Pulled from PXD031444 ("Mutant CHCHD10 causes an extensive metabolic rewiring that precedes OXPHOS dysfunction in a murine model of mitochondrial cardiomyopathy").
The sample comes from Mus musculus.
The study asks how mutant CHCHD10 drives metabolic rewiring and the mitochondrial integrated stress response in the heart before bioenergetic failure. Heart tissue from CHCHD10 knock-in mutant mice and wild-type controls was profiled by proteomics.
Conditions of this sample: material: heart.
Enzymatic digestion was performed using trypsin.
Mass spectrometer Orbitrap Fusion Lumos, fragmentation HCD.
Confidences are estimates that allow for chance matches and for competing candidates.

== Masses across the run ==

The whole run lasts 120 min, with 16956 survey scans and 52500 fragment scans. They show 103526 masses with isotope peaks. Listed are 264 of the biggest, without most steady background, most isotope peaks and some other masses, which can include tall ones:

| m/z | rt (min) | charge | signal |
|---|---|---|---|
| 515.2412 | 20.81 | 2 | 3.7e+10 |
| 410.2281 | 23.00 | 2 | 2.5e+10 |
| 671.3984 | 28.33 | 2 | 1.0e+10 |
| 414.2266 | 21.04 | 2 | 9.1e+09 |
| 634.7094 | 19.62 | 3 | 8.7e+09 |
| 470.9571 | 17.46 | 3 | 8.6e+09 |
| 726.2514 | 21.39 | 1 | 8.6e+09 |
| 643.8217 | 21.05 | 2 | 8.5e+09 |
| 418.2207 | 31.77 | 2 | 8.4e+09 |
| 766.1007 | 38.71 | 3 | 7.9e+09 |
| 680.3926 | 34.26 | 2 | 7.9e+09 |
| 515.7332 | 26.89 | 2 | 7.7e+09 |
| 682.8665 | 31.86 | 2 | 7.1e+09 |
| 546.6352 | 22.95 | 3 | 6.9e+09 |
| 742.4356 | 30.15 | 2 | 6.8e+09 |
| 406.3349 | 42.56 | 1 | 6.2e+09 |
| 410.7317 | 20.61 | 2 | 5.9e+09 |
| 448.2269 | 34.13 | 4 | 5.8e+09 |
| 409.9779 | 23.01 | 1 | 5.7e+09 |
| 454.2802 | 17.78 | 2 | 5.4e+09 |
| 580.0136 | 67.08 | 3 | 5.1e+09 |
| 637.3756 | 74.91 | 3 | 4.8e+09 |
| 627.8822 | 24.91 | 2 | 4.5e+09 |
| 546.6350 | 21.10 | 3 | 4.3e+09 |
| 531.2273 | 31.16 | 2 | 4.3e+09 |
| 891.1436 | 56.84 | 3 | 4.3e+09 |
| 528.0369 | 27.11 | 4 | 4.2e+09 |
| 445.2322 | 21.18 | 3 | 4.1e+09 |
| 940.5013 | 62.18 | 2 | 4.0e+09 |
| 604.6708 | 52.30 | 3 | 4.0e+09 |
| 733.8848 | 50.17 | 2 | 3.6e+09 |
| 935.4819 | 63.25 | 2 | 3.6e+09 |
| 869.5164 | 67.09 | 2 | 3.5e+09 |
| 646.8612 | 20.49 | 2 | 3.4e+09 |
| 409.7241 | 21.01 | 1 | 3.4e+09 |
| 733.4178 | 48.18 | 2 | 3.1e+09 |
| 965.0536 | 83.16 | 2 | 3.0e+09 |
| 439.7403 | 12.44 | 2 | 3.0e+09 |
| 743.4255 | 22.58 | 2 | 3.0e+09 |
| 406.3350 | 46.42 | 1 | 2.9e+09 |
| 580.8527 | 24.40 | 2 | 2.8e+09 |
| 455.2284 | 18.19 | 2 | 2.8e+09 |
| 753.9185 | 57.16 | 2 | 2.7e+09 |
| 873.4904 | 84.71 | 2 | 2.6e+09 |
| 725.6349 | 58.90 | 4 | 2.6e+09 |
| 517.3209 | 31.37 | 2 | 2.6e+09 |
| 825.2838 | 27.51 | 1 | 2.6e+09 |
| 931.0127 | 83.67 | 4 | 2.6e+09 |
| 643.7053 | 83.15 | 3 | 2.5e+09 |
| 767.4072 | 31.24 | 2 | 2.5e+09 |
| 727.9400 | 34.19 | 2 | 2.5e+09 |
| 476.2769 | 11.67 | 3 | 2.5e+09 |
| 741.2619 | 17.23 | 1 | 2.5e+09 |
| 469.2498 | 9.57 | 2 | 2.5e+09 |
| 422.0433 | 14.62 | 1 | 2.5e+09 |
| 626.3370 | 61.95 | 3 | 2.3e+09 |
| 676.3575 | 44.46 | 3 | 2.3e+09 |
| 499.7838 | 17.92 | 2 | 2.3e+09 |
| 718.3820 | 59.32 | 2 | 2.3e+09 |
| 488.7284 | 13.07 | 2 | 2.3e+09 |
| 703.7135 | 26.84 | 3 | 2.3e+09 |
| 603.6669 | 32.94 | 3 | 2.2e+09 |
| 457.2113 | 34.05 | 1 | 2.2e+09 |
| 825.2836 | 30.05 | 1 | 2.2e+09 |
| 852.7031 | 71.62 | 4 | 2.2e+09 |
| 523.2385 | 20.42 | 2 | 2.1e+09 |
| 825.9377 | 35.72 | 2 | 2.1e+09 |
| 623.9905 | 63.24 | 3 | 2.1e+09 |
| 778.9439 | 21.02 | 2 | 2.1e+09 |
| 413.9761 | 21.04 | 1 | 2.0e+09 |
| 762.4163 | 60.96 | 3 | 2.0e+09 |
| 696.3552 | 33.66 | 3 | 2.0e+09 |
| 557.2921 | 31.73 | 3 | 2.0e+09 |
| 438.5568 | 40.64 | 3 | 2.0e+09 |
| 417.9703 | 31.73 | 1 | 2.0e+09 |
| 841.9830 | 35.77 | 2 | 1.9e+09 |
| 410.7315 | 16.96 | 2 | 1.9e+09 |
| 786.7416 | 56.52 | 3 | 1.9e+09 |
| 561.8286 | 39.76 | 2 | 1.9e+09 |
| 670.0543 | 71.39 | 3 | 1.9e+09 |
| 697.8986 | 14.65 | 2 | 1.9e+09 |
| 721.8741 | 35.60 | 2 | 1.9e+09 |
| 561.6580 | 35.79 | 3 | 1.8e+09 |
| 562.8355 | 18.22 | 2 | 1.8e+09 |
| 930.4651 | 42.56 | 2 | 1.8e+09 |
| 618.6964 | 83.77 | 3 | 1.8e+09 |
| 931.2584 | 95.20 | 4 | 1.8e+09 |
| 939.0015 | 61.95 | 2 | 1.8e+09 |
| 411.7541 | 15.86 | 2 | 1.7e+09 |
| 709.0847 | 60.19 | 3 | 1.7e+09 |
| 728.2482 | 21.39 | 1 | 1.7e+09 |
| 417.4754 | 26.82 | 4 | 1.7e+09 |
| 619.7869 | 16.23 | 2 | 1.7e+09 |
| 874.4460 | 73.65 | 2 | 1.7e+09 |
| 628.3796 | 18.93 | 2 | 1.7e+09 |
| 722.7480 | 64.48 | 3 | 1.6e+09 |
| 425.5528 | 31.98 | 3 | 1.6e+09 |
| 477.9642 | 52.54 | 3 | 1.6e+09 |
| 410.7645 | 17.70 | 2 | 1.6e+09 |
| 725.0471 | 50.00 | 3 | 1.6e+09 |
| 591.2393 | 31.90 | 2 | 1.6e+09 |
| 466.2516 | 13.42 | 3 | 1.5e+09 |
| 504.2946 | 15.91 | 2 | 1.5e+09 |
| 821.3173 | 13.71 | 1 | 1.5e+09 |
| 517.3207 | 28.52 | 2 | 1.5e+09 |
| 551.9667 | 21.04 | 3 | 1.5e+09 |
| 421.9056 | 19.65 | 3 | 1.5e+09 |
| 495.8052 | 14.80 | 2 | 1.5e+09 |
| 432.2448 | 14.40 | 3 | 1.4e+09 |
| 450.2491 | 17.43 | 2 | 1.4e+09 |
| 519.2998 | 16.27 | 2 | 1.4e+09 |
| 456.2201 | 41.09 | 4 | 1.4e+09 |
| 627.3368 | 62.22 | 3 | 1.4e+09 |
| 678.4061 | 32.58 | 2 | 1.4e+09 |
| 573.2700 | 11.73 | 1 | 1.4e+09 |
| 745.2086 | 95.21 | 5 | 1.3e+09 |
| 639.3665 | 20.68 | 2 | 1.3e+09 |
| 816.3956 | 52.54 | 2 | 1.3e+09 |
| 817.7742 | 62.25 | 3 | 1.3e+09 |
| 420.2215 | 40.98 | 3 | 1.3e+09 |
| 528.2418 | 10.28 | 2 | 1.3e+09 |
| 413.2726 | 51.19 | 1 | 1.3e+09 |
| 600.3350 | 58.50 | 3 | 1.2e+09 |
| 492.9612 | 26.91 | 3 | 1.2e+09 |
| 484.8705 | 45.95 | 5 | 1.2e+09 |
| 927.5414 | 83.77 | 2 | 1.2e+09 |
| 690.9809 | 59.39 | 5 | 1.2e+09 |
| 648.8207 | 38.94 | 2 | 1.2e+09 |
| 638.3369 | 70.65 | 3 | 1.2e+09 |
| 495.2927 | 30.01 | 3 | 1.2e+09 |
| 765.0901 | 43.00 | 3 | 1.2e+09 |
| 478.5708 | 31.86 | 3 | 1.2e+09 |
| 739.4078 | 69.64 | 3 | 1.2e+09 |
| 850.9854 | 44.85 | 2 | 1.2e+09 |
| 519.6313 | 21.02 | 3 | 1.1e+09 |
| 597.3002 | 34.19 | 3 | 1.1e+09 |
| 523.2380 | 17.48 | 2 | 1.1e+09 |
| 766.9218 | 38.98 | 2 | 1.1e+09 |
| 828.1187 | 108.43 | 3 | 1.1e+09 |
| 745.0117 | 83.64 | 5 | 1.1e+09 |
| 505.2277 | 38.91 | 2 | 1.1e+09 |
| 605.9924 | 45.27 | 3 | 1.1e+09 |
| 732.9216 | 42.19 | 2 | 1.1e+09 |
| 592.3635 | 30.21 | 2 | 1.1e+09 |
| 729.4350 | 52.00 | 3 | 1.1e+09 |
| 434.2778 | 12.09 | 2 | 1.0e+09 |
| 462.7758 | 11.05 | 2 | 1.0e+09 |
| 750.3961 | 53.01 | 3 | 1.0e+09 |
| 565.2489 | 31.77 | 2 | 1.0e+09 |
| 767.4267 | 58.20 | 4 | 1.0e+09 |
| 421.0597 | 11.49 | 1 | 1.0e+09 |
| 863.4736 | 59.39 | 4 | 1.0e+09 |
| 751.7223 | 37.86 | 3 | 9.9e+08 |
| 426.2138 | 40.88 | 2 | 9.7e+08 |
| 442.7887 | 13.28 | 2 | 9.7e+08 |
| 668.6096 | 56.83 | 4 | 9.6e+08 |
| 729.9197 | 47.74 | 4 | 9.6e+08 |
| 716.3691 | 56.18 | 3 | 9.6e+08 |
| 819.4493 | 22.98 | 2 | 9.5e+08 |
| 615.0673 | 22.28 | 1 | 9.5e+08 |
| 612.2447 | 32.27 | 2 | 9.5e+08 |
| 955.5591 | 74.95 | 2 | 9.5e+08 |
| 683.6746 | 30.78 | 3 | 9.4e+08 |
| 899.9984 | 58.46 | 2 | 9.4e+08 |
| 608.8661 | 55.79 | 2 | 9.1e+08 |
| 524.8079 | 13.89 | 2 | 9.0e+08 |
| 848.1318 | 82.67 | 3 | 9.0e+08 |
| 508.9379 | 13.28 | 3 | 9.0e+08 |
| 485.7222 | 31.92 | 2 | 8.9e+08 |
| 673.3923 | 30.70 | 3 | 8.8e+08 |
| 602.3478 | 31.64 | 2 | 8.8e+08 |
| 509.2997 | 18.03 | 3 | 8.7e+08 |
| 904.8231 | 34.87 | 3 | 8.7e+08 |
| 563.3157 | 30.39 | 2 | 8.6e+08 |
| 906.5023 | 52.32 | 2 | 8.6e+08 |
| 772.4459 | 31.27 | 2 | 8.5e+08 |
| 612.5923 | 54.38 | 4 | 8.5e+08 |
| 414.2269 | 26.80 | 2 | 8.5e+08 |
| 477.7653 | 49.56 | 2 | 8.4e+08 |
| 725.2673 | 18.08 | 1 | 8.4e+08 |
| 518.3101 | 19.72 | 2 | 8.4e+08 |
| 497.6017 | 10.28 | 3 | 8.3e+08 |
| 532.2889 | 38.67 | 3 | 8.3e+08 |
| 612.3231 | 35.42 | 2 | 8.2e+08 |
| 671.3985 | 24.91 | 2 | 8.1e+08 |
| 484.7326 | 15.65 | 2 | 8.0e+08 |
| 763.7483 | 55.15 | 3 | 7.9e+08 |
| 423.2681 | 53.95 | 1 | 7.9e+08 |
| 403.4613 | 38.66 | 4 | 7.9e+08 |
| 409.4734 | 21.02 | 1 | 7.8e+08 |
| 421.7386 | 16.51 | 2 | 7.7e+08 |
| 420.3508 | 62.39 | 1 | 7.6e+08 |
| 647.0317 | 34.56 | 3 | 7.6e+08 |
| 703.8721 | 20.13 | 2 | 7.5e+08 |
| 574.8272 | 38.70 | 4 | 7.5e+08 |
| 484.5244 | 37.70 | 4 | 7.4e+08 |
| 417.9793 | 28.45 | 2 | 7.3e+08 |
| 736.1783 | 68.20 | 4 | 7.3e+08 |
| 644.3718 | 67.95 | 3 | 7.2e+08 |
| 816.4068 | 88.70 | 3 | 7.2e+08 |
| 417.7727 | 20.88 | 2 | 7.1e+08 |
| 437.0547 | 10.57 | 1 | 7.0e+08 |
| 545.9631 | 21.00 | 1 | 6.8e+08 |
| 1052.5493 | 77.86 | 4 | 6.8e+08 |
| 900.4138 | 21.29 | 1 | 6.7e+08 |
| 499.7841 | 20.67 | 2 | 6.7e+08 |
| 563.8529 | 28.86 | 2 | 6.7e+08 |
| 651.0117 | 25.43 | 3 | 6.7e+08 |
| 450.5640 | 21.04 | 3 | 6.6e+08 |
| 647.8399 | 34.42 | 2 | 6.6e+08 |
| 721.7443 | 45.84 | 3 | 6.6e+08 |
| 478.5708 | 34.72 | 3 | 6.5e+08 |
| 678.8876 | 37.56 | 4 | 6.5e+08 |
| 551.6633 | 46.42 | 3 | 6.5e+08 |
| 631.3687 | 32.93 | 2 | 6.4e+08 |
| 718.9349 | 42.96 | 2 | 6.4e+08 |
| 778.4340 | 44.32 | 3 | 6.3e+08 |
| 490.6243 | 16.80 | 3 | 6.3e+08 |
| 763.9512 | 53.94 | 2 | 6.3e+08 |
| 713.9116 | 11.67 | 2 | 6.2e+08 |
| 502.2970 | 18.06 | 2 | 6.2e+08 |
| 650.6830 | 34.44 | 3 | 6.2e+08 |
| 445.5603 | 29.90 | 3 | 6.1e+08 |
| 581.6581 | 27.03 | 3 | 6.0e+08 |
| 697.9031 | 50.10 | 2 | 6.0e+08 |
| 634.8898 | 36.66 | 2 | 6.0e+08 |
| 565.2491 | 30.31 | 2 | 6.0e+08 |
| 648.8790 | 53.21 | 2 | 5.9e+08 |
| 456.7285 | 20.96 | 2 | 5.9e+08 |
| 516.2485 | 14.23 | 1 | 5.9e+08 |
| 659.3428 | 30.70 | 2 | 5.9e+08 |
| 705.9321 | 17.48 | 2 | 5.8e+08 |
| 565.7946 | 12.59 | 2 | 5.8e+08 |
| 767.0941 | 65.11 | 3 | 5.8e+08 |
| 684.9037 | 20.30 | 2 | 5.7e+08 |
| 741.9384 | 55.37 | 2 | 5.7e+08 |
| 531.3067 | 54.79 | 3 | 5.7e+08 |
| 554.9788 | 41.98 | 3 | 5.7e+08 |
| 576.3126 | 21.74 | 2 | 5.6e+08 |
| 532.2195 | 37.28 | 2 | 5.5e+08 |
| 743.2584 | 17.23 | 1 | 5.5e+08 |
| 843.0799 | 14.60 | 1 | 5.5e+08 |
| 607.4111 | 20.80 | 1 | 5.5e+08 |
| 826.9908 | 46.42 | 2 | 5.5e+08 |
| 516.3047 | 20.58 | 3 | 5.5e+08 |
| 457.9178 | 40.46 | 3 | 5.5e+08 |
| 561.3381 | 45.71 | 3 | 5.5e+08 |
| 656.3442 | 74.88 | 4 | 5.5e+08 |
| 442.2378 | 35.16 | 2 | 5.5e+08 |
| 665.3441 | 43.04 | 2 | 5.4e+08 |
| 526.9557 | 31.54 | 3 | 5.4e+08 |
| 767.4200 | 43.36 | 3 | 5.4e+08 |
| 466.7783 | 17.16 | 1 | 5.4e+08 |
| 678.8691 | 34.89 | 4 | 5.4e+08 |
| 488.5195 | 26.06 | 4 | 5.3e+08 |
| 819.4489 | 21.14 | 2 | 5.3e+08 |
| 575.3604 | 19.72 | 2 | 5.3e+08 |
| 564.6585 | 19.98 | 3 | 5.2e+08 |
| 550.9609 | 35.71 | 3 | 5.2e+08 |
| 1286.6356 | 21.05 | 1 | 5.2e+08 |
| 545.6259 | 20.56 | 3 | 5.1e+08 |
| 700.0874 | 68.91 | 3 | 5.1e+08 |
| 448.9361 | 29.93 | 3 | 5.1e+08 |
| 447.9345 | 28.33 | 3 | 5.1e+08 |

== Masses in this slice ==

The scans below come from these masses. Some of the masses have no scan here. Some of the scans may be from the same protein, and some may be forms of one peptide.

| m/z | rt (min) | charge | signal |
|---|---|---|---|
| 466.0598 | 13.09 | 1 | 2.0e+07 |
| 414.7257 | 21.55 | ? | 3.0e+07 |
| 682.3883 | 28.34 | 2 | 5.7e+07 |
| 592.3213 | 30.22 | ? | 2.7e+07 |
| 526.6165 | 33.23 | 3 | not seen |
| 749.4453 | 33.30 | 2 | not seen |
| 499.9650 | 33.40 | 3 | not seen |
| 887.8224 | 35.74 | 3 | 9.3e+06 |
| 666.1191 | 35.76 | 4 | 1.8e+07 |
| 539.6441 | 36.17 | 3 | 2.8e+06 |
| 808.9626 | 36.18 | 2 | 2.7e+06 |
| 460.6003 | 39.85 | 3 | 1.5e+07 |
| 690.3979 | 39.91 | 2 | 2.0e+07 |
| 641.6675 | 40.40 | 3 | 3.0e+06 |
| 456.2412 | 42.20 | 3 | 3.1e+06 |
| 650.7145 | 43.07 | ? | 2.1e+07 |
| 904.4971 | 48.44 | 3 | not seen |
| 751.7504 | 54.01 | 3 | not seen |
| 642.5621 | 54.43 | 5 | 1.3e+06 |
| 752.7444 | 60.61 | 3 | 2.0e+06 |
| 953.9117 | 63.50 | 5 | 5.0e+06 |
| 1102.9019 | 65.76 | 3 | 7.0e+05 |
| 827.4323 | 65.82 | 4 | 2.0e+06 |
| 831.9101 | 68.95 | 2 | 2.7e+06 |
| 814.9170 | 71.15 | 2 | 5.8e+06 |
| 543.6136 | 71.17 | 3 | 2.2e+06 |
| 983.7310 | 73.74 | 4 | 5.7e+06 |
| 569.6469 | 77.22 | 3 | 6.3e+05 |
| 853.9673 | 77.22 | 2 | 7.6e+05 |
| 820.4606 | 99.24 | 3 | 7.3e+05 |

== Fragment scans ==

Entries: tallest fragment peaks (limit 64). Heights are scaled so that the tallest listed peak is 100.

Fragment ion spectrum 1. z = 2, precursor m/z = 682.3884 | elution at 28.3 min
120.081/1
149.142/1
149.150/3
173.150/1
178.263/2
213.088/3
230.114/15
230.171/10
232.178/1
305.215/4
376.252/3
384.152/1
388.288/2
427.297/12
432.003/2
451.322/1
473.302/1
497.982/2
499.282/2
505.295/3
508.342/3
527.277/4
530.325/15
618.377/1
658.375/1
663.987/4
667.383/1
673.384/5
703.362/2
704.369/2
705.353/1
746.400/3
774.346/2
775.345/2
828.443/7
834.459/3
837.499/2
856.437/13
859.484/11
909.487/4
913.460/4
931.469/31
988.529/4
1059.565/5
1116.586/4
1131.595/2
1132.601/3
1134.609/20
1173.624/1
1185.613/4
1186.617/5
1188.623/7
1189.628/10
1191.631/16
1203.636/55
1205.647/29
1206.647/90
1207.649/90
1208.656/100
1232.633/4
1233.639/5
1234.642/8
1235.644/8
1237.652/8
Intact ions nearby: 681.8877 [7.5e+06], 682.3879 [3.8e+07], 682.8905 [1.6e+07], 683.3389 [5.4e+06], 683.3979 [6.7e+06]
Hits: unidentified

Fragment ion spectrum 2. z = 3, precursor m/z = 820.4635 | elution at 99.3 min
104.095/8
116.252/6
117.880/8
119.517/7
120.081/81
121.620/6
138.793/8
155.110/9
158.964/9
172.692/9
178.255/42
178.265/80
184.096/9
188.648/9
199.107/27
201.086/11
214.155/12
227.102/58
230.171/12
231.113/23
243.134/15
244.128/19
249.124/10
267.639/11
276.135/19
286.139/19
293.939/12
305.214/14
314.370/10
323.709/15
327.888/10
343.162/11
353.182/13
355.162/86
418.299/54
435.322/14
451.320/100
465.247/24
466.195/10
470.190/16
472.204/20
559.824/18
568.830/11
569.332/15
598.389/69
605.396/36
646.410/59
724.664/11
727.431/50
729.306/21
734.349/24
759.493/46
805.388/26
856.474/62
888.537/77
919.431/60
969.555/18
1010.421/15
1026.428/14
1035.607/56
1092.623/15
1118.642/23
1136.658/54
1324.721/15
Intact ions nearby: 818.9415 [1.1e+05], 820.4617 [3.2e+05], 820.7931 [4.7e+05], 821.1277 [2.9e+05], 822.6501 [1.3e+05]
Hits: unidentified

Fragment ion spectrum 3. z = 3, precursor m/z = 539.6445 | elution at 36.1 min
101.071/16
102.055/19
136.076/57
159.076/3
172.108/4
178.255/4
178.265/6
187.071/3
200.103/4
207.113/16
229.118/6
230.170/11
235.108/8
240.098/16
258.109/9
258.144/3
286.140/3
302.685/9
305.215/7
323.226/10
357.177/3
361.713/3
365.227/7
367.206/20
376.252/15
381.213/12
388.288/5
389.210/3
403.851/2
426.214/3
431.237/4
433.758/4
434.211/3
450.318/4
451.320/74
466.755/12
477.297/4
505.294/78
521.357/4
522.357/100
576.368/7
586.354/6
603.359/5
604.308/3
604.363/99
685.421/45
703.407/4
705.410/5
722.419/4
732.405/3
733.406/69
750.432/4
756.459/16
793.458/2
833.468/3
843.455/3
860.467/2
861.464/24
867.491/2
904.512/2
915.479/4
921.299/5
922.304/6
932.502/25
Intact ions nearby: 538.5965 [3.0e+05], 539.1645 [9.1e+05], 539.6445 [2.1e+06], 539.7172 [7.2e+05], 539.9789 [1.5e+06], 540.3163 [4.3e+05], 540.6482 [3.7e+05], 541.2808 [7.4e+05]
Hits:
#1 (tmtpro)-AEVEQAYAK(tmtpro), probability 99%
Annotation:
Q immonium: 101.071
E immonium: 102.055
Y immonium: 136.076
internal QA-CO: 172.108
internal QA: 200.103
internal AY-CO: 207.113
internal EV: 229.118
internal AY: 235.108
internal EQ-H2O: 240.098
internal EQ: 258.109
whole tag: 305.215
internal VEQ: 357.177
b1: 376.252
y1: 451.320
a2: 477.297
b2: 505.294
y2: 522.357
a3: 576.368
b3-H2O: 586.354
b3: 604.363
y3: 685.421
a4: 705.410
b4: 733.406
y4: 756.459
a5: 833.468
b5-H2O: 843.455
b5: 861.464
y5-NH3: 867.491
a6: 904.512
b6-NH3: 915.479
b6: 932.502

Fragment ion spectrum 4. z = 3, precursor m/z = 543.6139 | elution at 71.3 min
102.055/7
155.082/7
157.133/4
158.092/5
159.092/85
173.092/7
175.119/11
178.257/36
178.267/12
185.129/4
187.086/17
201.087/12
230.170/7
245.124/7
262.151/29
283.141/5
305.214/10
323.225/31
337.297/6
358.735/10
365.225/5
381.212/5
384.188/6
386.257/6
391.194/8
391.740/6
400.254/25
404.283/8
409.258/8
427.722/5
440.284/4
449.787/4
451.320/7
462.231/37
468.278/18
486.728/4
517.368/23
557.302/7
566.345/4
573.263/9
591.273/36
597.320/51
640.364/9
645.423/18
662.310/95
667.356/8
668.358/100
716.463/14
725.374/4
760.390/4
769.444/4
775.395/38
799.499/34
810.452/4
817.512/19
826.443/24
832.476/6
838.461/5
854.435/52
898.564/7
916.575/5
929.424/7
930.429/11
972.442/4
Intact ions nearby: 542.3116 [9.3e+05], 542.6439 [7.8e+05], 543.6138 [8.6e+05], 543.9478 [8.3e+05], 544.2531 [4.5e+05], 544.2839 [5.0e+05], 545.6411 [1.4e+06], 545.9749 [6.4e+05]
Hits:
#1 (tmtpro)-YEAWLAEAESR, probability 99%
Annotation:
E immonium: 102.055
internal LA-CO: 157.133
y1-NH3: 158.092
W immonium: 159.092
internal EA-CO: 173.092
y1: 175.119
internal LA: 185.129
internal EA: 201.087
y2-NH3: 245.124
y2: 262.151
whole tag: 305.214
y3: 391.194
a1: 440.284
y4: 462.231
b1: 468.278
y5-H2O: 573.263
y5: 591.273
b2: 597.320
a3: 640.364
y6: 662.310
b3: 668.358
y7: 775.395
a4: 826.443
b4: 854.435

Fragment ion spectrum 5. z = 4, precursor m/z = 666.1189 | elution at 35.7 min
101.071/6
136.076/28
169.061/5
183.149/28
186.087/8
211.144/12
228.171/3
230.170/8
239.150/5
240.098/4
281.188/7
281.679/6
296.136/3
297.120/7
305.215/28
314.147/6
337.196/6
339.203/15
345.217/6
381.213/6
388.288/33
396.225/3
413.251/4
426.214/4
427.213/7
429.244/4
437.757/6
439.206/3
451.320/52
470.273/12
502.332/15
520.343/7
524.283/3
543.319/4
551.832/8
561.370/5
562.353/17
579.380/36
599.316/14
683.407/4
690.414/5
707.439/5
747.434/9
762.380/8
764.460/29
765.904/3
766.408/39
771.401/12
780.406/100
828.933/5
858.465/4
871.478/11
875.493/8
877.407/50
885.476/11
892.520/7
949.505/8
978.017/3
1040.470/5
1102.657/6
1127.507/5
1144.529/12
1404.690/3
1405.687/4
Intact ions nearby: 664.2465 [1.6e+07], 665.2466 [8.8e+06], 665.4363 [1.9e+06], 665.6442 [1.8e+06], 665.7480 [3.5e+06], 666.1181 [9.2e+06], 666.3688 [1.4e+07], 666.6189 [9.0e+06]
Hits:
#1 VRVDEYDYSK(tmtpro)PIQGQQK(tmtpro), probability 99%
Annotation:
Q immonium: 101.071
Y immonium: 136.076
internal PI-CO: 183.149
internal QG: 186.087
internal PI: 211.144
b2-NH3: 239.150
y2-NH3 2+: 281.679
whole tag: 305.215
internal QGQ: 314.147
internal PIQ: 339.203
internal PIQG: 396.225
b7 2+: 439.206
y1: 451.320
b4: 470.273
internal SK(tmtpro)-H2O: 502.332
internal SK(tmtpro): 520.343
internal PIQGQ: 524.283
y7-NH3 2+: 543.319
y7 2+: 551.832
y2-H2O: 561.370
y2-NH3: 562.353
y2: 579.380
b5: 599.316
internal YSK(tmtpro): 683.407
y3-NH3: 690.414
y3: 707.439
y4-NH3: 747.434
b6: 762.380
y4: 764.460
b10-H2O 2+: 771.401
b10 2+: 780.406
b11 2+: 828.933
y5-NH3: 875.493
b7: 877.407
b12 2+: 885.476
y5: 892.520
b13 2+: 949.505
b14 2+: 978.017
b8: 1040.470
y7: 1102.657
b9: 1127.507

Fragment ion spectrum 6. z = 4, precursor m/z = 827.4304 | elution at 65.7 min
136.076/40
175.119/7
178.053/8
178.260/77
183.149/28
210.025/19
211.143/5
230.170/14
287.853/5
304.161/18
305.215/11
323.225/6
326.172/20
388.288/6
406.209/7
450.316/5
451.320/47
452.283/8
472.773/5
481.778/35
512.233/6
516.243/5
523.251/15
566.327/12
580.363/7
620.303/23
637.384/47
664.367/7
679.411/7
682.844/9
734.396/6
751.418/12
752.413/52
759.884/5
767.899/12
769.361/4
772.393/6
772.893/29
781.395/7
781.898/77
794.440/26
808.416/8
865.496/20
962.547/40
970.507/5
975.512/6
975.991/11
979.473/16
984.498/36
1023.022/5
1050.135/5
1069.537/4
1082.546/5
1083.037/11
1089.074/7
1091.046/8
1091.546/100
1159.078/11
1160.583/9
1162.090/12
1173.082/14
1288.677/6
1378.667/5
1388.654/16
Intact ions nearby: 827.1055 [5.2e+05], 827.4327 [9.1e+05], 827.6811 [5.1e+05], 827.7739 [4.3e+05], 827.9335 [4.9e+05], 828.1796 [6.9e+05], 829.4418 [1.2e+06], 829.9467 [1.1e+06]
Hits:
#1 (tmtpro)-FNIDGNNERPTPPPNVDYPLDGEK(tmtpro), probability 99%
Annotation:
Y immonium: 136.076
internal PL-CO: 183.149
internal PL: 211.143
whole tag: 305.215
internal PLD: 326.172
internal PPPN: 406.209
y1: 451.320
b1: 452.283
y6-H2O 2+: 472.773
y6 2+: 481.778
internal PLDGE: 512.233
internal PPNVD: 523.251
b2: 566.327
y2: 580.363
internal PPPNVD: 620.303
y3: 637.384
b3: 679.411
b9 2+: 682.844
y4-H2O: 734.396
y4: 752.413
b11-H2O 2+: 772.893
b11 2+: 781.898
b4: 794.440
y5: 865.496
y6: 962.547
b15-NH3 2+: 975.991
b15 2+: 984.498
b17-H2O 2+: 1082.546
b17-NH3 2+: 1083.037
b17 2+: 1091.546
b18 2+: 1173.082

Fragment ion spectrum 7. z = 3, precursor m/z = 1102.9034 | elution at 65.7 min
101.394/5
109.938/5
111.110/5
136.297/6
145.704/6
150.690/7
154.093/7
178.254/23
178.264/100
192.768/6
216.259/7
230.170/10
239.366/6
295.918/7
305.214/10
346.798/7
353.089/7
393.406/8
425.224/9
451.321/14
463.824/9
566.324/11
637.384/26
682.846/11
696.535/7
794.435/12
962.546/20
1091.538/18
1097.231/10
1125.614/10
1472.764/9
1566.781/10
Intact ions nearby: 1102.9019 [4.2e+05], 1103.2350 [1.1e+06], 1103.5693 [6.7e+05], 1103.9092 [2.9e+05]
The same neutral mass as scan 6, at another charge and at about the same time. Recurring here: that scan's b2, b4, b9 2+, b17 2+, y1, y3 and y6.
Hits:
#1 (tmtpro)-FNIDGNNERPTPPPNVDYPLDGEK(tmtpro), probability 90%
Annotation:
whole tag: 305.214
y1: 451.321
b2: 566.324
y3: 637.384
b9 2+: 682.846
b4: 794.435
y6: 962.546
b17 2+: 1091.538
precursor-NH3 3+: 1097.231
y7: 1125.614

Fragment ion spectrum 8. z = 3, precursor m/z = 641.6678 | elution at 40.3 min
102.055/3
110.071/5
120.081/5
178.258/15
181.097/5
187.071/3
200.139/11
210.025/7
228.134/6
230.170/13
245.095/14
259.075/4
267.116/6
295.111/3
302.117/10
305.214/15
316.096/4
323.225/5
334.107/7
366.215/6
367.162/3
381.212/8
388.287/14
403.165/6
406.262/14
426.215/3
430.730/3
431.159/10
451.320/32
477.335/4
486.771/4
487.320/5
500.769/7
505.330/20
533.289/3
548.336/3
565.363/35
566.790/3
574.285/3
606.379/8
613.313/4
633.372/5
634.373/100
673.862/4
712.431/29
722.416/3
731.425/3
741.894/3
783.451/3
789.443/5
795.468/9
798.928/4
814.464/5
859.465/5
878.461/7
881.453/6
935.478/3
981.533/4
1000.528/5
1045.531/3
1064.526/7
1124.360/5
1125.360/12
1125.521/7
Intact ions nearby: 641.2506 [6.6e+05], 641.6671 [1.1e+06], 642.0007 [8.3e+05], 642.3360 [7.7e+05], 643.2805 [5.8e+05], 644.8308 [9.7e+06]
Hits:
#1 (tmtpro)-TVEPM(ox)GEM(ox)FNK(tmtpro), probability 99%
Annotation:
E immonium: 102.055
F immonium: 120.081
internal GE: 187.071
internal PM(ox): 245.095
internal M(ox)F-CO: 267.116
internal M(ox)F: 295.111
internal PM(ox)G: 302.117
whole tag: 305.214
internal M(ox)GE-H2O: 316.096
internal M(ox)GE: 334.107
b1: 406.262
internal EPM(ox)G: 431.159
y1: 451.320
a2: 477.335
b2-H2O: 487.320
b2: 505.330
y2-NH3: 548.336
y2: 565.363
a3: 606.379
b3: 634.373
y3: 712.431
b4: 731.425
y4-CH4SO: 795.468
b5-CH4SO: 814.464
y4: 859.465
b5: 878.461
b6: 935.478
y6-CH4SO: 981.533
b7-CH4SO: 1000.528
y6: 1045.531
b7: 1064.526

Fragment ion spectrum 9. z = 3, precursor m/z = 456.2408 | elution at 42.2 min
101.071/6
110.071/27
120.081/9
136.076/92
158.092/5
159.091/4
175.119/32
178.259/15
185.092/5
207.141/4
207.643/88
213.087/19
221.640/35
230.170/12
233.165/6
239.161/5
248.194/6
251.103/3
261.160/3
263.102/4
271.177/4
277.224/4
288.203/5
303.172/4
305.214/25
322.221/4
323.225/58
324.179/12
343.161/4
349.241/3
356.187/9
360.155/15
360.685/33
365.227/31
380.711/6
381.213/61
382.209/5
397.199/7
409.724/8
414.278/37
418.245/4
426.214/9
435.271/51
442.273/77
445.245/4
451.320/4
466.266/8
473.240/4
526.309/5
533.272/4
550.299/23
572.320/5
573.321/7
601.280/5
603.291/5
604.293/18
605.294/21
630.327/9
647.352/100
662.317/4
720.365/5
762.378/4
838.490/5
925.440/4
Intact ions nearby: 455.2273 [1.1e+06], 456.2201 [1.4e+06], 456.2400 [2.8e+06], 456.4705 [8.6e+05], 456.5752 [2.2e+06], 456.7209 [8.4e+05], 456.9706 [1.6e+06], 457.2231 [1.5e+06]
Hits:
#1 (tmtpro)-HYDPDFLR, probability 99%
Annotation:
H immonium: 110.071
F immonium: 120.081
Y immonium: 136.076
y1-NH3: 158.092
y1: 175.119
internal DP-CO: 185.092
internal DP: 213.087
b1 2+: 221.640
internal FL-CO: 233.165
internal FL: 261.160
internal DF: 263.102
y2-NH3: 271.177
y2: 288.203
b2 2+: 303.172
whole tag: 305.214
y5 2+: 324.179
internal PDF: 360.155
b3 2+: 360.685
a1: 414.278
y3-NH3: 418.245
y3: 435.271
b1: 442.273
internal PDFL: 473.240
y4-NH3: 533.272
y4: 550.299
y5-NH3: 630.327
y5: 647.352
b3: 720.365
y6: 762.378
y7: 925.440

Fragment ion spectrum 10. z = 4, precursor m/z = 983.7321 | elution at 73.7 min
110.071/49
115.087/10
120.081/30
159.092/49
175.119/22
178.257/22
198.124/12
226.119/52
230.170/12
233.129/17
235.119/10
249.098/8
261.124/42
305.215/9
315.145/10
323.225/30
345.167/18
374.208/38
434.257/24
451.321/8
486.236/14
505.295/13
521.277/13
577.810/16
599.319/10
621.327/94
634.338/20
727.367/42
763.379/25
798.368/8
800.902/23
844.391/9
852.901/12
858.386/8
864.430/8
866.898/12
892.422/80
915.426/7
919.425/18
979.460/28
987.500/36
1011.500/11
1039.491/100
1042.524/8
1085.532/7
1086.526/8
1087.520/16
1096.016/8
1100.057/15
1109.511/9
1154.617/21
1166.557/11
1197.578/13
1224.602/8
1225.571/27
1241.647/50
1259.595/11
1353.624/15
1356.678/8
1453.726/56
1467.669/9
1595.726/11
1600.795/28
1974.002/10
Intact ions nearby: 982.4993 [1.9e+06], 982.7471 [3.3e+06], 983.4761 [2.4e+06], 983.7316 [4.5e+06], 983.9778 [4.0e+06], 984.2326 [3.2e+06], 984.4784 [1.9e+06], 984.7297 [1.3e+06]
Hits: no reliable match

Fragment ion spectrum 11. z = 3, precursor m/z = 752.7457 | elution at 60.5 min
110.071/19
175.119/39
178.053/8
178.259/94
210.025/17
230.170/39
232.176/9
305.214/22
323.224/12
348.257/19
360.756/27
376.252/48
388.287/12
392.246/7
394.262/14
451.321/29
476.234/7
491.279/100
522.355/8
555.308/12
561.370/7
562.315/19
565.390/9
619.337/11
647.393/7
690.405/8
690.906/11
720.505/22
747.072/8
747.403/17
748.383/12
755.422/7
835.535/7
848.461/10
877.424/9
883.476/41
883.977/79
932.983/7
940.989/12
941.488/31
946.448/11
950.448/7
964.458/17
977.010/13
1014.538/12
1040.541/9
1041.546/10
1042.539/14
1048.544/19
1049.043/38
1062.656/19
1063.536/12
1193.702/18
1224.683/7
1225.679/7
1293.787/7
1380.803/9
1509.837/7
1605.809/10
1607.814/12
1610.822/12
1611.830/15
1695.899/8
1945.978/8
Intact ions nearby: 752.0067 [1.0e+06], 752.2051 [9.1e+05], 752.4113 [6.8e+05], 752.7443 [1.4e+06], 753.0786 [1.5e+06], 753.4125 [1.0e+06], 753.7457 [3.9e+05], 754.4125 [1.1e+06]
Hits:
#1 (tmtpro)-AN(deam)AGEESVMNLDK(tmtpro)LR, probability 99%
Annotation:
y1: 175.119
whole tag: 305.214
a1: 348.257
y3 2+: 360.756
b1: 376.252
b2: 491.279
b3: 562.315
b4: 619.337
y9 2+: 690.405
y9 2+ 13C: 690.906
y3: 720.505
precursor-NH3 3+: 747.072
precursor-NH3 3+ 13C: 747.403
b5: 748.383
y4: 835.535
b6: 877.424
y13 2+: 883.476
y13 2+ 13C: 883.977
y14 2+: 940.989
b7-H2O: 946.448
b7: 964.458
b14 2+: 1041.546
y6: 1062.656
y7: 1193.702

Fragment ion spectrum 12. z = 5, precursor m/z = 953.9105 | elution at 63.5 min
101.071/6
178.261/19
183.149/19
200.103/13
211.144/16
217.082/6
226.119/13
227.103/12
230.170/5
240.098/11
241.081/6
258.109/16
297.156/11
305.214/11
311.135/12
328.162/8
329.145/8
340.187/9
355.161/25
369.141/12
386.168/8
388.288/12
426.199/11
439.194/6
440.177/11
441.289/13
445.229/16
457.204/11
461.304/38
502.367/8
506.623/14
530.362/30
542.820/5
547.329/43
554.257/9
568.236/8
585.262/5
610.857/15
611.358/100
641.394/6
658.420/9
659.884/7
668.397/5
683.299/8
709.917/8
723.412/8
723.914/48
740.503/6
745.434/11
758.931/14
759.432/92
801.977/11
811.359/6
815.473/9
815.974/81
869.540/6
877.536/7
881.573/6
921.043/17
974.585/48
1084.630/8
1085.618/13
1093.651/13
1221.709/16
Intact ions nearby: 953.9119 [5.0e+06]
Hits:
#1 (tmtpro)-K(tmtpro)GSPDQPQALPLPEQAQEQAQEQAQEQVQPK(tmtpro)PLES with an M+1 precursor, probability 30%
#2 (tmtpro)-K(tmtpro)GSPDQPQALPLPEQAQ(deam)EQAQEQAQEQVQPK(tmtpro)PLES, probability 10%
#3 (tmtpro)-K(tmtpro)GSPDQPQALPLPEQAQEQAQ(deam)EQAQEQVQPK(tmtpro)PLES, probability 10%
#4 (tmtpro)-K(tmtpro)GSPDQPQALPLPEQAQEQ(deam)AQEQAQEQVQPK(tmtpro)PLES, probability 10%
#5 another sequence or form, probability 40%
The 1 Da shift has two readings: isotope or deamidation.
Annotation (top candidate):
Q immonium: 101.071
internal LP-CO: 183.149
internal QA: 200.103
internal LP: 211.144
y2-H2O: 217.082
internal QP: 226.119
internal PE: 227.103
internal EQ-H2O: 240.098
internal EQ: 258.109
internal PQA: 297.156
whole tag: 305.214
internal EQA-H2O: 311.135
internal QAQ: 328.162
internal EQA: 329.145
internal LPE: 340.187
internal PEQ: 355.161
internal QEQ: 386.168
internal PEQA: 426.199
b3 2+: 441.289
y4: 445.229
internal EQAQ: 457.204
internal PK(tmtpro)-CO: 502.367
internal PK(tmtpro): 530.362
y7-H2O 2+: 542.820
b5 2+: 547.329
internal PEQAQ: 554.257
b6 2+: 611.358
internal QPK(tmtpro): 658.420
b7 2+: 659.884
internal PEQAQE: 683.299
b8 2+: 723.914
internal PK(tmtpro)PL: 740.503
b9 2+: 759.432
b10 2+: 815.974
internal PK(tmtpro)PLE: 869.540
y5: 877.536
b3: 881.573
b12 2+: 921.043
y6: 974.585
y7-H2O: 1084.630
y7-NH3: 1085.618
b5: 1093.651
b6: 1221.709

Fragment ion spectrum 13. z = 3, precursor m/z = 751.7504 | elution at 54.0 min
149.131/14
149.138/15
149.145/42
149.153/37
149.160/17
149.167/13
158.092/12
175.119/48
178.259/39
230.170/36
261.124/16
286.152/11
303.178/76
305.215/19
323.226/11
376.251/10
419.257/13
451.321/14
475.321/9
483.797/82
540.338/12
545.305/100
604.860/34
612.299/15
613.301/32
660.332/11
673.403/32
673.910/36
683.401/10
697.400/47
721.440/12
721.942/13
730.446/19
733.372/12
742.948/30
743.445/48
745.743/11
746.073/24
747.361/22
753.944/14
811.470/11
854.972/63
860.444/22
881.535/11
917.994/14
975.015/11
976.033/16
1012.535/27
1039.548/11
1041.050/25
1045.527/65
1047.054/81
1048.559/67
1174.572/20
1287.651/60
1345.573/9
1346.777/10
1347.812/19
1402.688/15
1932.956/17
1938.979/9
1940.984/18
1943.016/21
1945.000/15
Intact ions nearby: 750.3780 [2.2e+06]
Hits:
#1 (tmtpro)-NK(tmtpro)DLEGQLSDLEQR, probability 99%
Annotation:
y1-NH3: 158.092
y1: 175.119
y2-NH3: 286.152
y2: 303.178
whole tag: 305.215
b1: 419.257
b3 2+: 483.797
b4 2+: 540.338
y4: 545.305
b5 2+: 604.860
y5: 660.332
b7 2+: 697.400
precursor-H2O 3+: 745.743
precursor-NH3 3+: 746.073
y6: 747.361
b8 2+: 753.944
b10 2+: 854.972
y7: 860.444
y13 2+: 917.994
b12 2+: 976.033
y9: 1045.527
y10: 1174.572
y11: 1287.651
y12: 1402.688

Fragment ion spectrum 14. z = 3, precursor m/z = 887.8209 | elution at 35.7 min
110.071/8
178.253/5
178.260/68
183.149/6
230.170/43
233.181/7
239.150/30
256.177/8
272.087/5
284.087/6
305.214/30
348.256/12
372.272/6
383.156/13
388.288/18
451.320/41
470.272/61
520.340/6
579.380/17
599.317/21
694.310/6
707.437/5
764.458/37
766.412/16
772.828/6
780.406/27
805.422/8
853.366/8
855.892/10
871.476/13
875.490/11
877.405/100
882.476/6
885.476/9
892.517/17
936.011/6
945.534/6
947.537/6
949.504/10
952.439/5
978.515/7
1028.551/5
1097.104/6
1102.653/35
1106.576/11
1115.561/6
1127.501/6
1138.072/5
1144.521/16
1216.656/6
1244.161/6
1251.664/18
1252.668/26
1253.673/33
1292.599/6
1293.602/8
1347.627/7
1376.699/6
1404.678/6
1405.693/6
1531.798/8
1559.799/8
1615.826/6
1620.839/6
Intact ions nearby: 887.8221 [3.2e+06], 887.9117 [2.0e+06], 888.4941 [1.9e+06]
Same neutral mass as scan 5, in a different charge state and at about the same time. The peaks in common include scan 5's b12 2+, b13 2+, y1, y2, y3, y4, y5 and y7.
Hits:
#1 VRVDEYDYSK(tmtpro)PIQGQQK(tmtpro), probability 99%
Annotation:
b2-NH3: 239.150
b2: 256.177
whole tag: 305.214
y1: 451.320
b4: 470.272
internal SK(tmtpro): 520.340
y2: 579.380
b5: 599.317
y3: 707.437
y4: 764.458
b10 2+: 780.406
y5-NH3: 875.490
b7: 877.405
b12 2+: 885.476
y5: 892.517
b13 2+: 949.504
y7: 1102.653
b9: 1127.501
b10: 1559.799

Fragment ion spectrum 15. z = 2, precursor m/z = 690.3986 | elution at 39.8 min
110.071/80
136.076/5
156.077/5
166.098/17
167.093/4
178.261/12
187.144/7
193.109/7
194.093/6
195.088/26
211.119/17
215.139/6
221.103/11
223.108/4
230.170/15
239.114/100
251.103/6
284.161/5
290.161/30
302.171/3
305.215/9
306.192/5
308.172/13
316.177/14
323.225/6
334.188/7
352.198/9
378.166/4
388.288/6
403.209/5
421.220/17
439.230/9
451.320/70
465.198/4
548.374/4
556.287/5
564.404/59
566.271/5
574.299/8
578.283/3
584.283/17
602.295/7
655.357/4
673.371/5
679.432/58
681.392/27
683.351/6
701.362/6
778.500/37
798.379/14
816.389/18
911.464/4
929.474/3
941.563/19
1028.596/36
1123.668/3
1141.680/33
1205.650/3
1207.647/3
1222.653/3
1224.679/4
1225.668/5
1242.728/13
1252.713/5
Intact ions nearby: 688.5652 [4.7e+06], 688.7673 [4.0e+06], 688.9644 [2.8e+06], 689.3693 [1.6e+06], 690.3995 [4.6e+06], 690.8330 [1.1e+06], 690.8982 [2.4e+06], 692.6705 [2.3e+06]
Hits:
#1 HTLSYVDIK(tmtpro), probability 99%
Annotation:
H immonium: 110.071
Y immonium: 136.076
internal TL-CO: 187.144
a2: 211.119
internal TL: 215.139
b2-H2O: 221.103
internal SY-CO: 223.108
b2: 239.114
internal SY: 251.103
internal TLS-H2O: 284.161
internal TLS: 302.171
whole tag: 305.215
b3-H2O: 334.188
b3: 352.198
internal YVD: 378.166
b4-H2O: 421.220
b4: 439.230
y1: 451.320
internal SYVD: 465.198
y2: 564.404
a5: 574.299
b5-H2O: 584.283
b5: 602.295
a6: 673.371
y3: 679.432
precursor-H2O 2+: 681.392
b6-H2O: 683.351
b6: 701.362
y4: 778.500
b7-H2O: 798.379
b7: 816.389
b8-H2O: 911.464
b8: 929.474
y5: 941.563
y6: 1028.596
y7-H2O: 1123.668
y7: 1141.680
y8: 1242.728

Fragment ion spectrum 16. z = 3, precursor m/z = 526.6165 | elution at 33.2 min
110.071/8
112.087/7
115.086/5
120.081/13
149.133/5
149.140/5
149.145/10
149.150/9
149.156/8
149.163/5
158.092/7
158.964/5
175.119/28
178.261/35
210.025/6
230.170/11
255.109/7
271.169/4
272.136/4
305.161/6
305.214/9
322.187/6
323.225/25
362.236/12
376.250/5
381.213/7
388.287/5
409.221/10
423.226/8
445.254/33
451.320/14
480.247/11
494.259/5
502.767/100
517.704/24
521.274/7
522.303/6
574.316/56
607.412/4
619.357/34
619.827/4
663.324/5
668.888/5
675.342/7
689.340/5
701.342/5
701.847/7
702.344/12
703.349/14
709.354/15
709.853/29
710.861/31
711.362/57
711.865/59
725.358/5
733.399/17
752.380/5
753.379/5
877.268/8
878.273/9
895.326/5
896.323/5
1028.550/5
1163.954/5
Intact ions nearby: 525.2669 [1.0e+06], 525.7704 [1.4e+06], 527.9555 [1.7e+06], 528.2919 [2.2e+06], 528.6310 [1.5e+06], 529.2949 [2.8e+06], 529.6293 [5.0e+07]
Hits:
#1 (tmtpro)-GPDDRNPISFR, probability 99%
Annotation:
R-NH3 immonium: 112.087
F immonium: 120.081
y1-NH3: 158.092
y1: 175.119
internal DR: 272.136
y2-NH3: 305.161
whole tag: 305.214
y2: 322.187
b1: 362.236
y3: 409.221
b5 2+: 423.226
y7 2+: 445.254
b6 2+: 480.247
y8-NH3 2+: 494.259
y8 2+: 502.767
y4: 522.303
b3: 574.316
y5: 619.357
b9-H2O 2+: 619.827
b4: 689.340
y6: 733.399

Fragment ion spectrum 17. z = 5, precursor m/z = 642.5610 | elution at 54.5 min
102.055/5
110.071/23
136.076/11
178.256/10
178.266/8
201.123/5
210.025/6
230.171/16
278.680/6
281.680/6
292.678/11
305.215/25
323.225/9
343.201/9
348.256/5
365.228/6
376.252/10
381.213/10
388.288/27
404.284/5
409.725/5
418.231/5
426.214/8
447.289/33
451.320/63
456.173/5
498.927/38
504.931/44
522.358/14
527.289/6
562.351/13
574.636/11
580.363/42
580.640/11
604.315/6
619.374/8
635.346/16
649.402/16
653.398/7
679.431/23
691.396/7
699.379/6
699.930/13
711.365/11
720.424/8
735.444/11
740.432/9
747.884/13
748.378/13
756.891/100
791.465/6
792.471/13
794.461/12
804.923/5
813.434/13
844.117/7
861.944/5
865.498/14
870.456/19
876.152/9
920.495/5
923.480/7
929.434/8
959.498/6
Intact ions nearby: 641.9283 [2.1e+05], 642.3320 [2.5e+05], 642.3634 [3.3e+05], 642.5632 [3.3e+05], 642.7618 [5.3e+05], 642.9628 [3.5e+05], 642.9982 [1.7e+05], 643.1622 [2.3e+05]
Hits:
#1 (tmtpro)-AAHTAERLDQDINATK(tmtpro)ADVEK(tmtpro), probability 99%
Annotation:
E immonium: 102.055
H immonium: 110.071
y2-H2O 2+: 281.680
b3 2+: 292.678
whole tag: 305.215
b4 2+: 343.201
a1: 348.256
b1: 376.252
b2: 447.289
y1: 451.320
b11 3+: 504.931
y2-H2O: 562.351
y2: 580.363
b13 3+: 580.640
b14 3+: 604.315
internal K(tmtpro)AD: 619.374
b9 2+: 635.346
y6 2+: 649.402
y3: 679.431
b10 2+: 699.379
y7 2+: 699.930
internal TK(tmtpro)AD: 720.424
y8 2+: 735.444
b11-H2O 2+: 747.884
b11-NH3 2+: 748.378
b11 2+: 756.891
y9 2+: 792.471
y4: 794.461
b12-NH3 2+: 804.923
b12 2+: 813.434
b18 3+: 844.117
b13-NH3 2+: 861.944
y5: 865.498
b13 2+: 870.456

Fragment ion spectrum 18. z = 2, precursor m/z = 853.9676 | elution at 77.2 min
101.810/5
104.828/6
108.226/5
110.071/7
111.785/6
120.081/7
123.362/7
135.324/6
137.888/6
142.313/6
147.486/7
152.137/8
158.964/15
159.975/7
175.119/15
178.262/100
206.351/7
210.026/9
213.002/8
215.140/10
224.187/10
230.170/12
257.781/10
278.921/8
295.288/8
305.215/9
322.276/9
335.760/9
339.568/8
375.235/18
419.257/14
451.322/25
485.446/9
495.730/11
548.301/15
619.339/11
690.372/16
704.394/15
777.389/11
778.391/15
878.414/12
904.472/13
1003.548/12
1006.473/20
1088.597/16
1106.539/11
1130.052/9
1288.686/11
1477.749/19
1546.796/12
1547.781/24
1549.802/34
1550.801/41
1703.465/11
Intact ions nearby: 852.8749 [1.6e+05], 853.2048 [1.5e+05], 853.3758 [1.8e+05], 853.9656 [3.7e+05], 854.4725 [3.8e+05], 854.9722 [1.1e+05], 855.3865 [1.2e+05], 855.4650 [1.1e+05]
Hits:
#1 (tmtpro)-NAEALAELSESLR, probability 98%
Annotation:
y1: 175.119
whole tag: 305.215
y3: 375.235
b1: 419.257
b3: 619.339
b4: 690.372
y6: 704.394
y8: 904.472
b7: 1003.548
y10: 1088.597
y12: 1288.686

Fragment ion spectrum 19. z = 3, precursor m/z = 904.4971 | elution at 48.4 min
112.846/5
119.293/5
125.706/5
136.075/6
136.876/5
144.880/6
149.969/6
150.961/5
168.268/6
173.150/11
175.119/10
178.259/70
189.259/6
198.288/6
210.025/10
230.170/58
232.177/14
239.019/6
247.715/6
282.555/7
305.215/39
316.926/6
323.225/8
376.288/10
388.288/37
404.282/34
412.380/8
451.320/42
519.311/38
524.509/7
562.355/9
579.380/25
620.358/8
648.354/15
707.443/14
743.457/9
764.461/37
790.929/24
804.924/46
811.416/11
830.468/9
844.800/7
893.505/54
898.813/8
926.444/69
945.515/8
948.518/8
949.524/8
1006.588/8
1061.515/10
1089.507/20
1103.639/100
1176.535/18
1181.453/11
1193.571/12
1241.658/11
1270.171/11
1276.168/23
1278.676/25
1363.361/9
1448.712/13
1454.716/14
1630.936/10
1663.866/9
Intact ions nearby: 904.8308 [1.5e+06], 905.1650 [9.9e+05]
Compared with scan 5, this peptide measures about 50.02 Da heavier. Recurring here: that scan's y1, y2, y3 and y4.
Hits:
#1 (tmtpro)-VDEYDYSK(tmtpro)PIQ(deam)GQQK(tmtpro), probability 99%
Annotation:
Y immonium: 136.075
whole tag: 305.215
a1: 376.288
b1: 404.282
y1: 451.320
b2: 519.311
y2-NH3: 562.355
y2: 579.380
a3: 620.358
b3: 648.354
y3: 707.443
y4: 764.461
b8 2+: 804.924
b4: 811.416
y5: 893.505
precursor-NH3 3+: 898.813
b5: 926.444
y6: 1006.588
a6: 1061.515
b6: 1089.507
y7: 1103.639
b7: 1176.535

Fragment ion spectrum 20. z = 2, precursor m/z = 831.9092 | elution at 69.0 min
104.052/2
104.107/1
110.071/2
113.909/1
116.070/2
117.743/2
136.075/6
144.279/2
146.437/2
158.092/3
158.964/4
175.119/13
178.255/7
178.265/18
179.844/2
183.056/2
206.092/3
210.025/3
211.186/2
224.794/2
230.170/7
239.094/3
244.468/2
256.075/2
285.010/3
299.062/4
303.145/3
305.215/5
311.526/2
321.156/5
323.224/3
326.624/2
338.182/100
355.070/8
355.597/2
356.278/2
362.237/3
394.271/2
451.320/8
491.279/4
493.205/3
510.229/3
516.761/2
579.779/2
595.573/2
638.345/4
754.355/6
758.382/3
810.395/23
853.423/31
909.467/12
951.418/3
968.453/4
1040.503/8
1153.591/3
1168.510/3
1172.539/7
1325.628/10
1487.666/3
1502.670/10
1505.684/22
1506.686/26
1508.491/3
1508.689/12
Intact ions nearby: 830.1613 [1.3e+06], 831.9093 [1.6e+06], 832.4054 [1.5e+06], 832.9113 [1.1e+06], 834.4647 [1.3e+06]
Hits:
#1 (tmtpro)-GEFGDVMLGDYR, probability 99%
Annotation:
M immonium: 104.052
Y immonium: 136.075
y1-NH3: 158.092
y1: 175.119
whole tag: 305.215
y2-NH3: 321.156
y2: 338.182
b1: 362.237
b2: 491.279
y4-NH3: 493.205
y4: 510.229
b3: 638.345
y6: 754.355
b5: 810.395
y7: 853.423
b6: 909.467
y8-NH3: 951.418
y8: 968.453
b7: 1040.503
b8: 1153.591
y10: 1172.539
b10: 1325.628

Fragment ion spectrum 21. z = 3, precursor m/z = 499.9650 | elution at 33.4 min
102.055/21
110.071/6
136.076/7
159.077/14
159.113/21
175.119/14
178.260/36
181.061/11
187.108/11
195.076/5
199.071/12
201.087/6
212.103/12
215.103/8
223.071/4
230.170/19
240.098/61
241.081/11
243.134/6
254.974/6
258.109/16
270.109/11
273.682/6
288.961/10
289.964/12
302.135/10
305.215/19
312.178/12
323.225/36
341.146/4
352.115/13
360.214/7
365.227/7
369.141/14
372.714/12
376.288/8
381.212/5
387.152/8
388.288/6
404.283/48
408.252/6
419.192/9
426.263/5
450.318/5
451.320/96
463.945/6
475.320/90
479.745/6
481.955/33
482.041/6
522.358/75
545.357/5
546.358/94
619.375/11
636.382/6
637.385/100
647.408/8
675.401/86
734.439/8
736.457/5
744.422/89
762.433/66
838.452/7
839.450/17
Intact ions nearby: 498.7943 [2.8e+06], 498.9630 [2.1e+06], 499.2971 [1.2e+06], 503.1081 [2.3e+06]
Hits:
#1 (tmtpro)-VAAESVDAK(tmtpro), probability 99%
Annotation:
E immonium: 102.055
internal SV-CO: 159.113
internal SV: 187.108
internal AE: 201.087
internal VD: 215.103
internal SVD: 302.135
whole tag: 305.215
y4-NH3 2+: 360.214
a1: 376.288
b1: 404.283
y1: 451.320
b2: 475.320
y2: 522.358
b3: 546.358
y3-H2O: 619.375
y3: 637.385
a4: 647.408
b4: 675.401
a5: 734.439
y4: 736.457
b5-H2O: 744.422
b5: 762.433

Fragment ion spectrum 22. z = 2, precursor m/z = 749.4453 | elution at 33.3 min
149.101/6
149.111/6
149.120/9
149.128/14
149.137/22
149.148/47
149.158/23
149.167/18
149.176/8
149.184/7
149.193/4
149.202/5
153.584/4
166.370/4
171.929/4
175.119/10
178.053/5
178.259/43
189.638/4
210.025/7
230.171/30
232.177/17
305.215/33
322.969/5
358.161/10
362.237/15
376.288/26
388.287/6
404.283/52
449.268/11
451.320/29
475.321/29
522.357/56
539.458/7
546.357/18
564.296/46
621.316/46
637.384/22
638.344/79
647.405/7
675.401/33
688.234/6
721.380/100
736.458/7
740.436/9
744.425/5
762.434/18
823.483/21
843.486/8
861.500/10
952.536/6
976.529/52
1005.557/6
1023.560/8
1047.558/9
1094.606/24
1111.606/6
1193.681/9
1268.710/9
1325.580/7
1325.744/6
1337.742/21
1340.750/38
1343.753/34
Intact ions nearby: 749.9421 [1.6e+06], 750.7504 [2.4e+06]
Same neutral mass as scan 21, at another charge and at about the same time. Recurring here: scan 21's b2, b3, b4, b5, y1, y2, y3 and y4.
Hits:
#1 (tmtpro)-VAAESVDAK(tmtpro), probability 99%
Annotation:
whole tag: 305.215
a1: 376.288
b1: 404.283
y1: 451.320
b2: 475.321
y2: 522.357
b3: 546.357
y3: 637.384
a4: 647.405
b4: 675.401
y4: 736.458
precursor-H2O 2+: 740.436
b5-H2O: 744.425
b5: 762.434
y5: 823.483
b6-H2O: 843.486
b6: 861.500
y6: 952.536
b7: 976.529
y7-H2O: 1005.557
y7: 1023.560
b8: 1047.558
y8: 1094.606

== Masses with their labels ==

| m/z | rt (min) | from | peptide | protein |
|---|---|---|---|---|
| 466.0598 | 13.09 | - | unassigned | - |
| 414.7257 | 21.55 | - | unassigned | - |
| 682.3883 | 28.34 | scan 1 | unassigned | - |
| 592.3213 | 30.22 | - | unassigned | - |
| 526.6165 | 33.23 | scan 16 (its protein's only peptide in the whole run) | (tmtpro)-GPDDRNPISFR | Rmc1 (rests on one peptide) |
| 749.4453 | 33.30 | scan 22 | (tmtpro)-VAAESVDAK(tmtpro) | Trip10 |
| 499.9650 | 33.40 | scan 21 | (tmtpro)-VAAESVDAK(tmtpro) | Trip10 |
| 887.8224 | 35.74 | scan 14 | VRVDEYDYSK(tmtpro)PIQGQQK(tmtpro) | Sdha |
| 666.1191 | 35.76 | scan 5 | VRVDEYDYSK(tmtpro)PIQGQQK(tmtpro) | Sdha |
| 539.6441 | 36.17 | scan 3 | (tmtpro)-AEVEQAYAK(tmtpro) | Trip10 |
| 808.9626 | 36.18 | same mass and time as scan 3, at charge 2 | (tmtpro)-AEVEQAYAK(tmtpro) | Trip10 |
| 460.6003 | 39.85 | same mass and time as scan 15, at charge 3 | HTLSYVDIK(tmtpro) | Sdha |
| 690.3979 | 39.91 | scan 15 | HTLSYVDIK(tmtpro) | Sdha |
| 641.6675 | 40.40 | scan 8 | (tmtpro)-TVEPM(ox)GEM(ox)FNK(tmtpro) | Apoa4 |
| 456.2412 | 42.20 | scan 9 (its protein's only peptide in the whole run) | (tmtpro)-HYDPDFLR | Naaa (rests on one peptide) |
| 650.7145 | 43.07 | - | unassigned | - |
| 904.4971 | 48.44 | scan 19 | (tmtpro)-VDEYDYSK(tmtpro)PIQ(deam)GQQK(tmtpro) | Sdha |
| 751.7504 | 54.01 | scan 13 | (tmtpro)-NK(tmtpro)DLEGQLSDLEQR | Homer1 |
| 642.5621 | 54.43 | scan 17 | (tmtpro)-AAHTAERLDQDINATK(tmtpro)ADVEK(tmtpro) | Trip10 |
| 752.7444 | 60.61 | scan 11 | (tmtpro)-AN(deam)AGEESVMNLDK(tmtpro)LR | Sdha |
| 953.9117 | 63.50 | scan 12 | (tmtpro)-K(tmtpro)GSPDQPQALPLPEQAQEQAQEQAQEQVQPK(tmtpro)PLES with an M+1 precursor (only a guess) | Apoa4, if the peptide is right |
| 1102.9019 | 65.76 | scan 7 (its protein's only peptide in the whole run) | (tmtpro)-FNIDGNNERPTPPPNVDYPLDGEK(tmtpro) | Actr10 (rests on one peptide) |
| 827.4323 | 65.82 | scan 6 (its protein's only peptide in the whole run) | (tmtpro)-FNIDGNNERPTPPPNVDYPLDGEK(tmtpro) | Actr10 (rests on one peptide) |
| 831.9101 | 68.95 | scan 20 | (tmtpro)-GEFGDVMLGDYR | Csk |
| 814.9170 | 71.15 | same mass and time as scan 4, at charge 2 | (tmtpro)-YEAWLAEAESR | Trip10 |
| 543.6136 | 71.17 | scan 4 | (tmtpro)-YEAWLAEAESR | Trip10 |
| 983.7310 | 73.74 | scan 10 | unassigned | - |
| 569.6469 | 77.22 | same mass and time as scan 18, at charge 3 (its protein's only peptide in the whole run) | (tmtpro)-NAEALAELSESLR | Irf2bpl (rests on one peptide) |
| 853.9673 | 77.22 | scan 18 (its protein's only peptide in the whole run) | (tmtpro)-NAEALAELSESLR | Irf2bpl (rests on one peptide) |
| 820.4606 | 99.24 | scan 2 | unassigned | - |

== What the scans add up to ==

- Scans 3, 4, 17, 21 and 22: 4 peptides of Cdc42-interacting protein 4 (Trip10, Q8CJ53). These scans cover residues 36-44, 151-171, 254-262 and 464-474 of its 603 residues.
- Scans 5, 11, 14, 15 and 19: 4 peptides of Succinate dehydrogenase [ubiquinone] flavoprotein subunit, mitochondrial (Sdha, Q8K2B3). These scans cover residues 486-500, 599-615 and 625-633 of its 664 residues.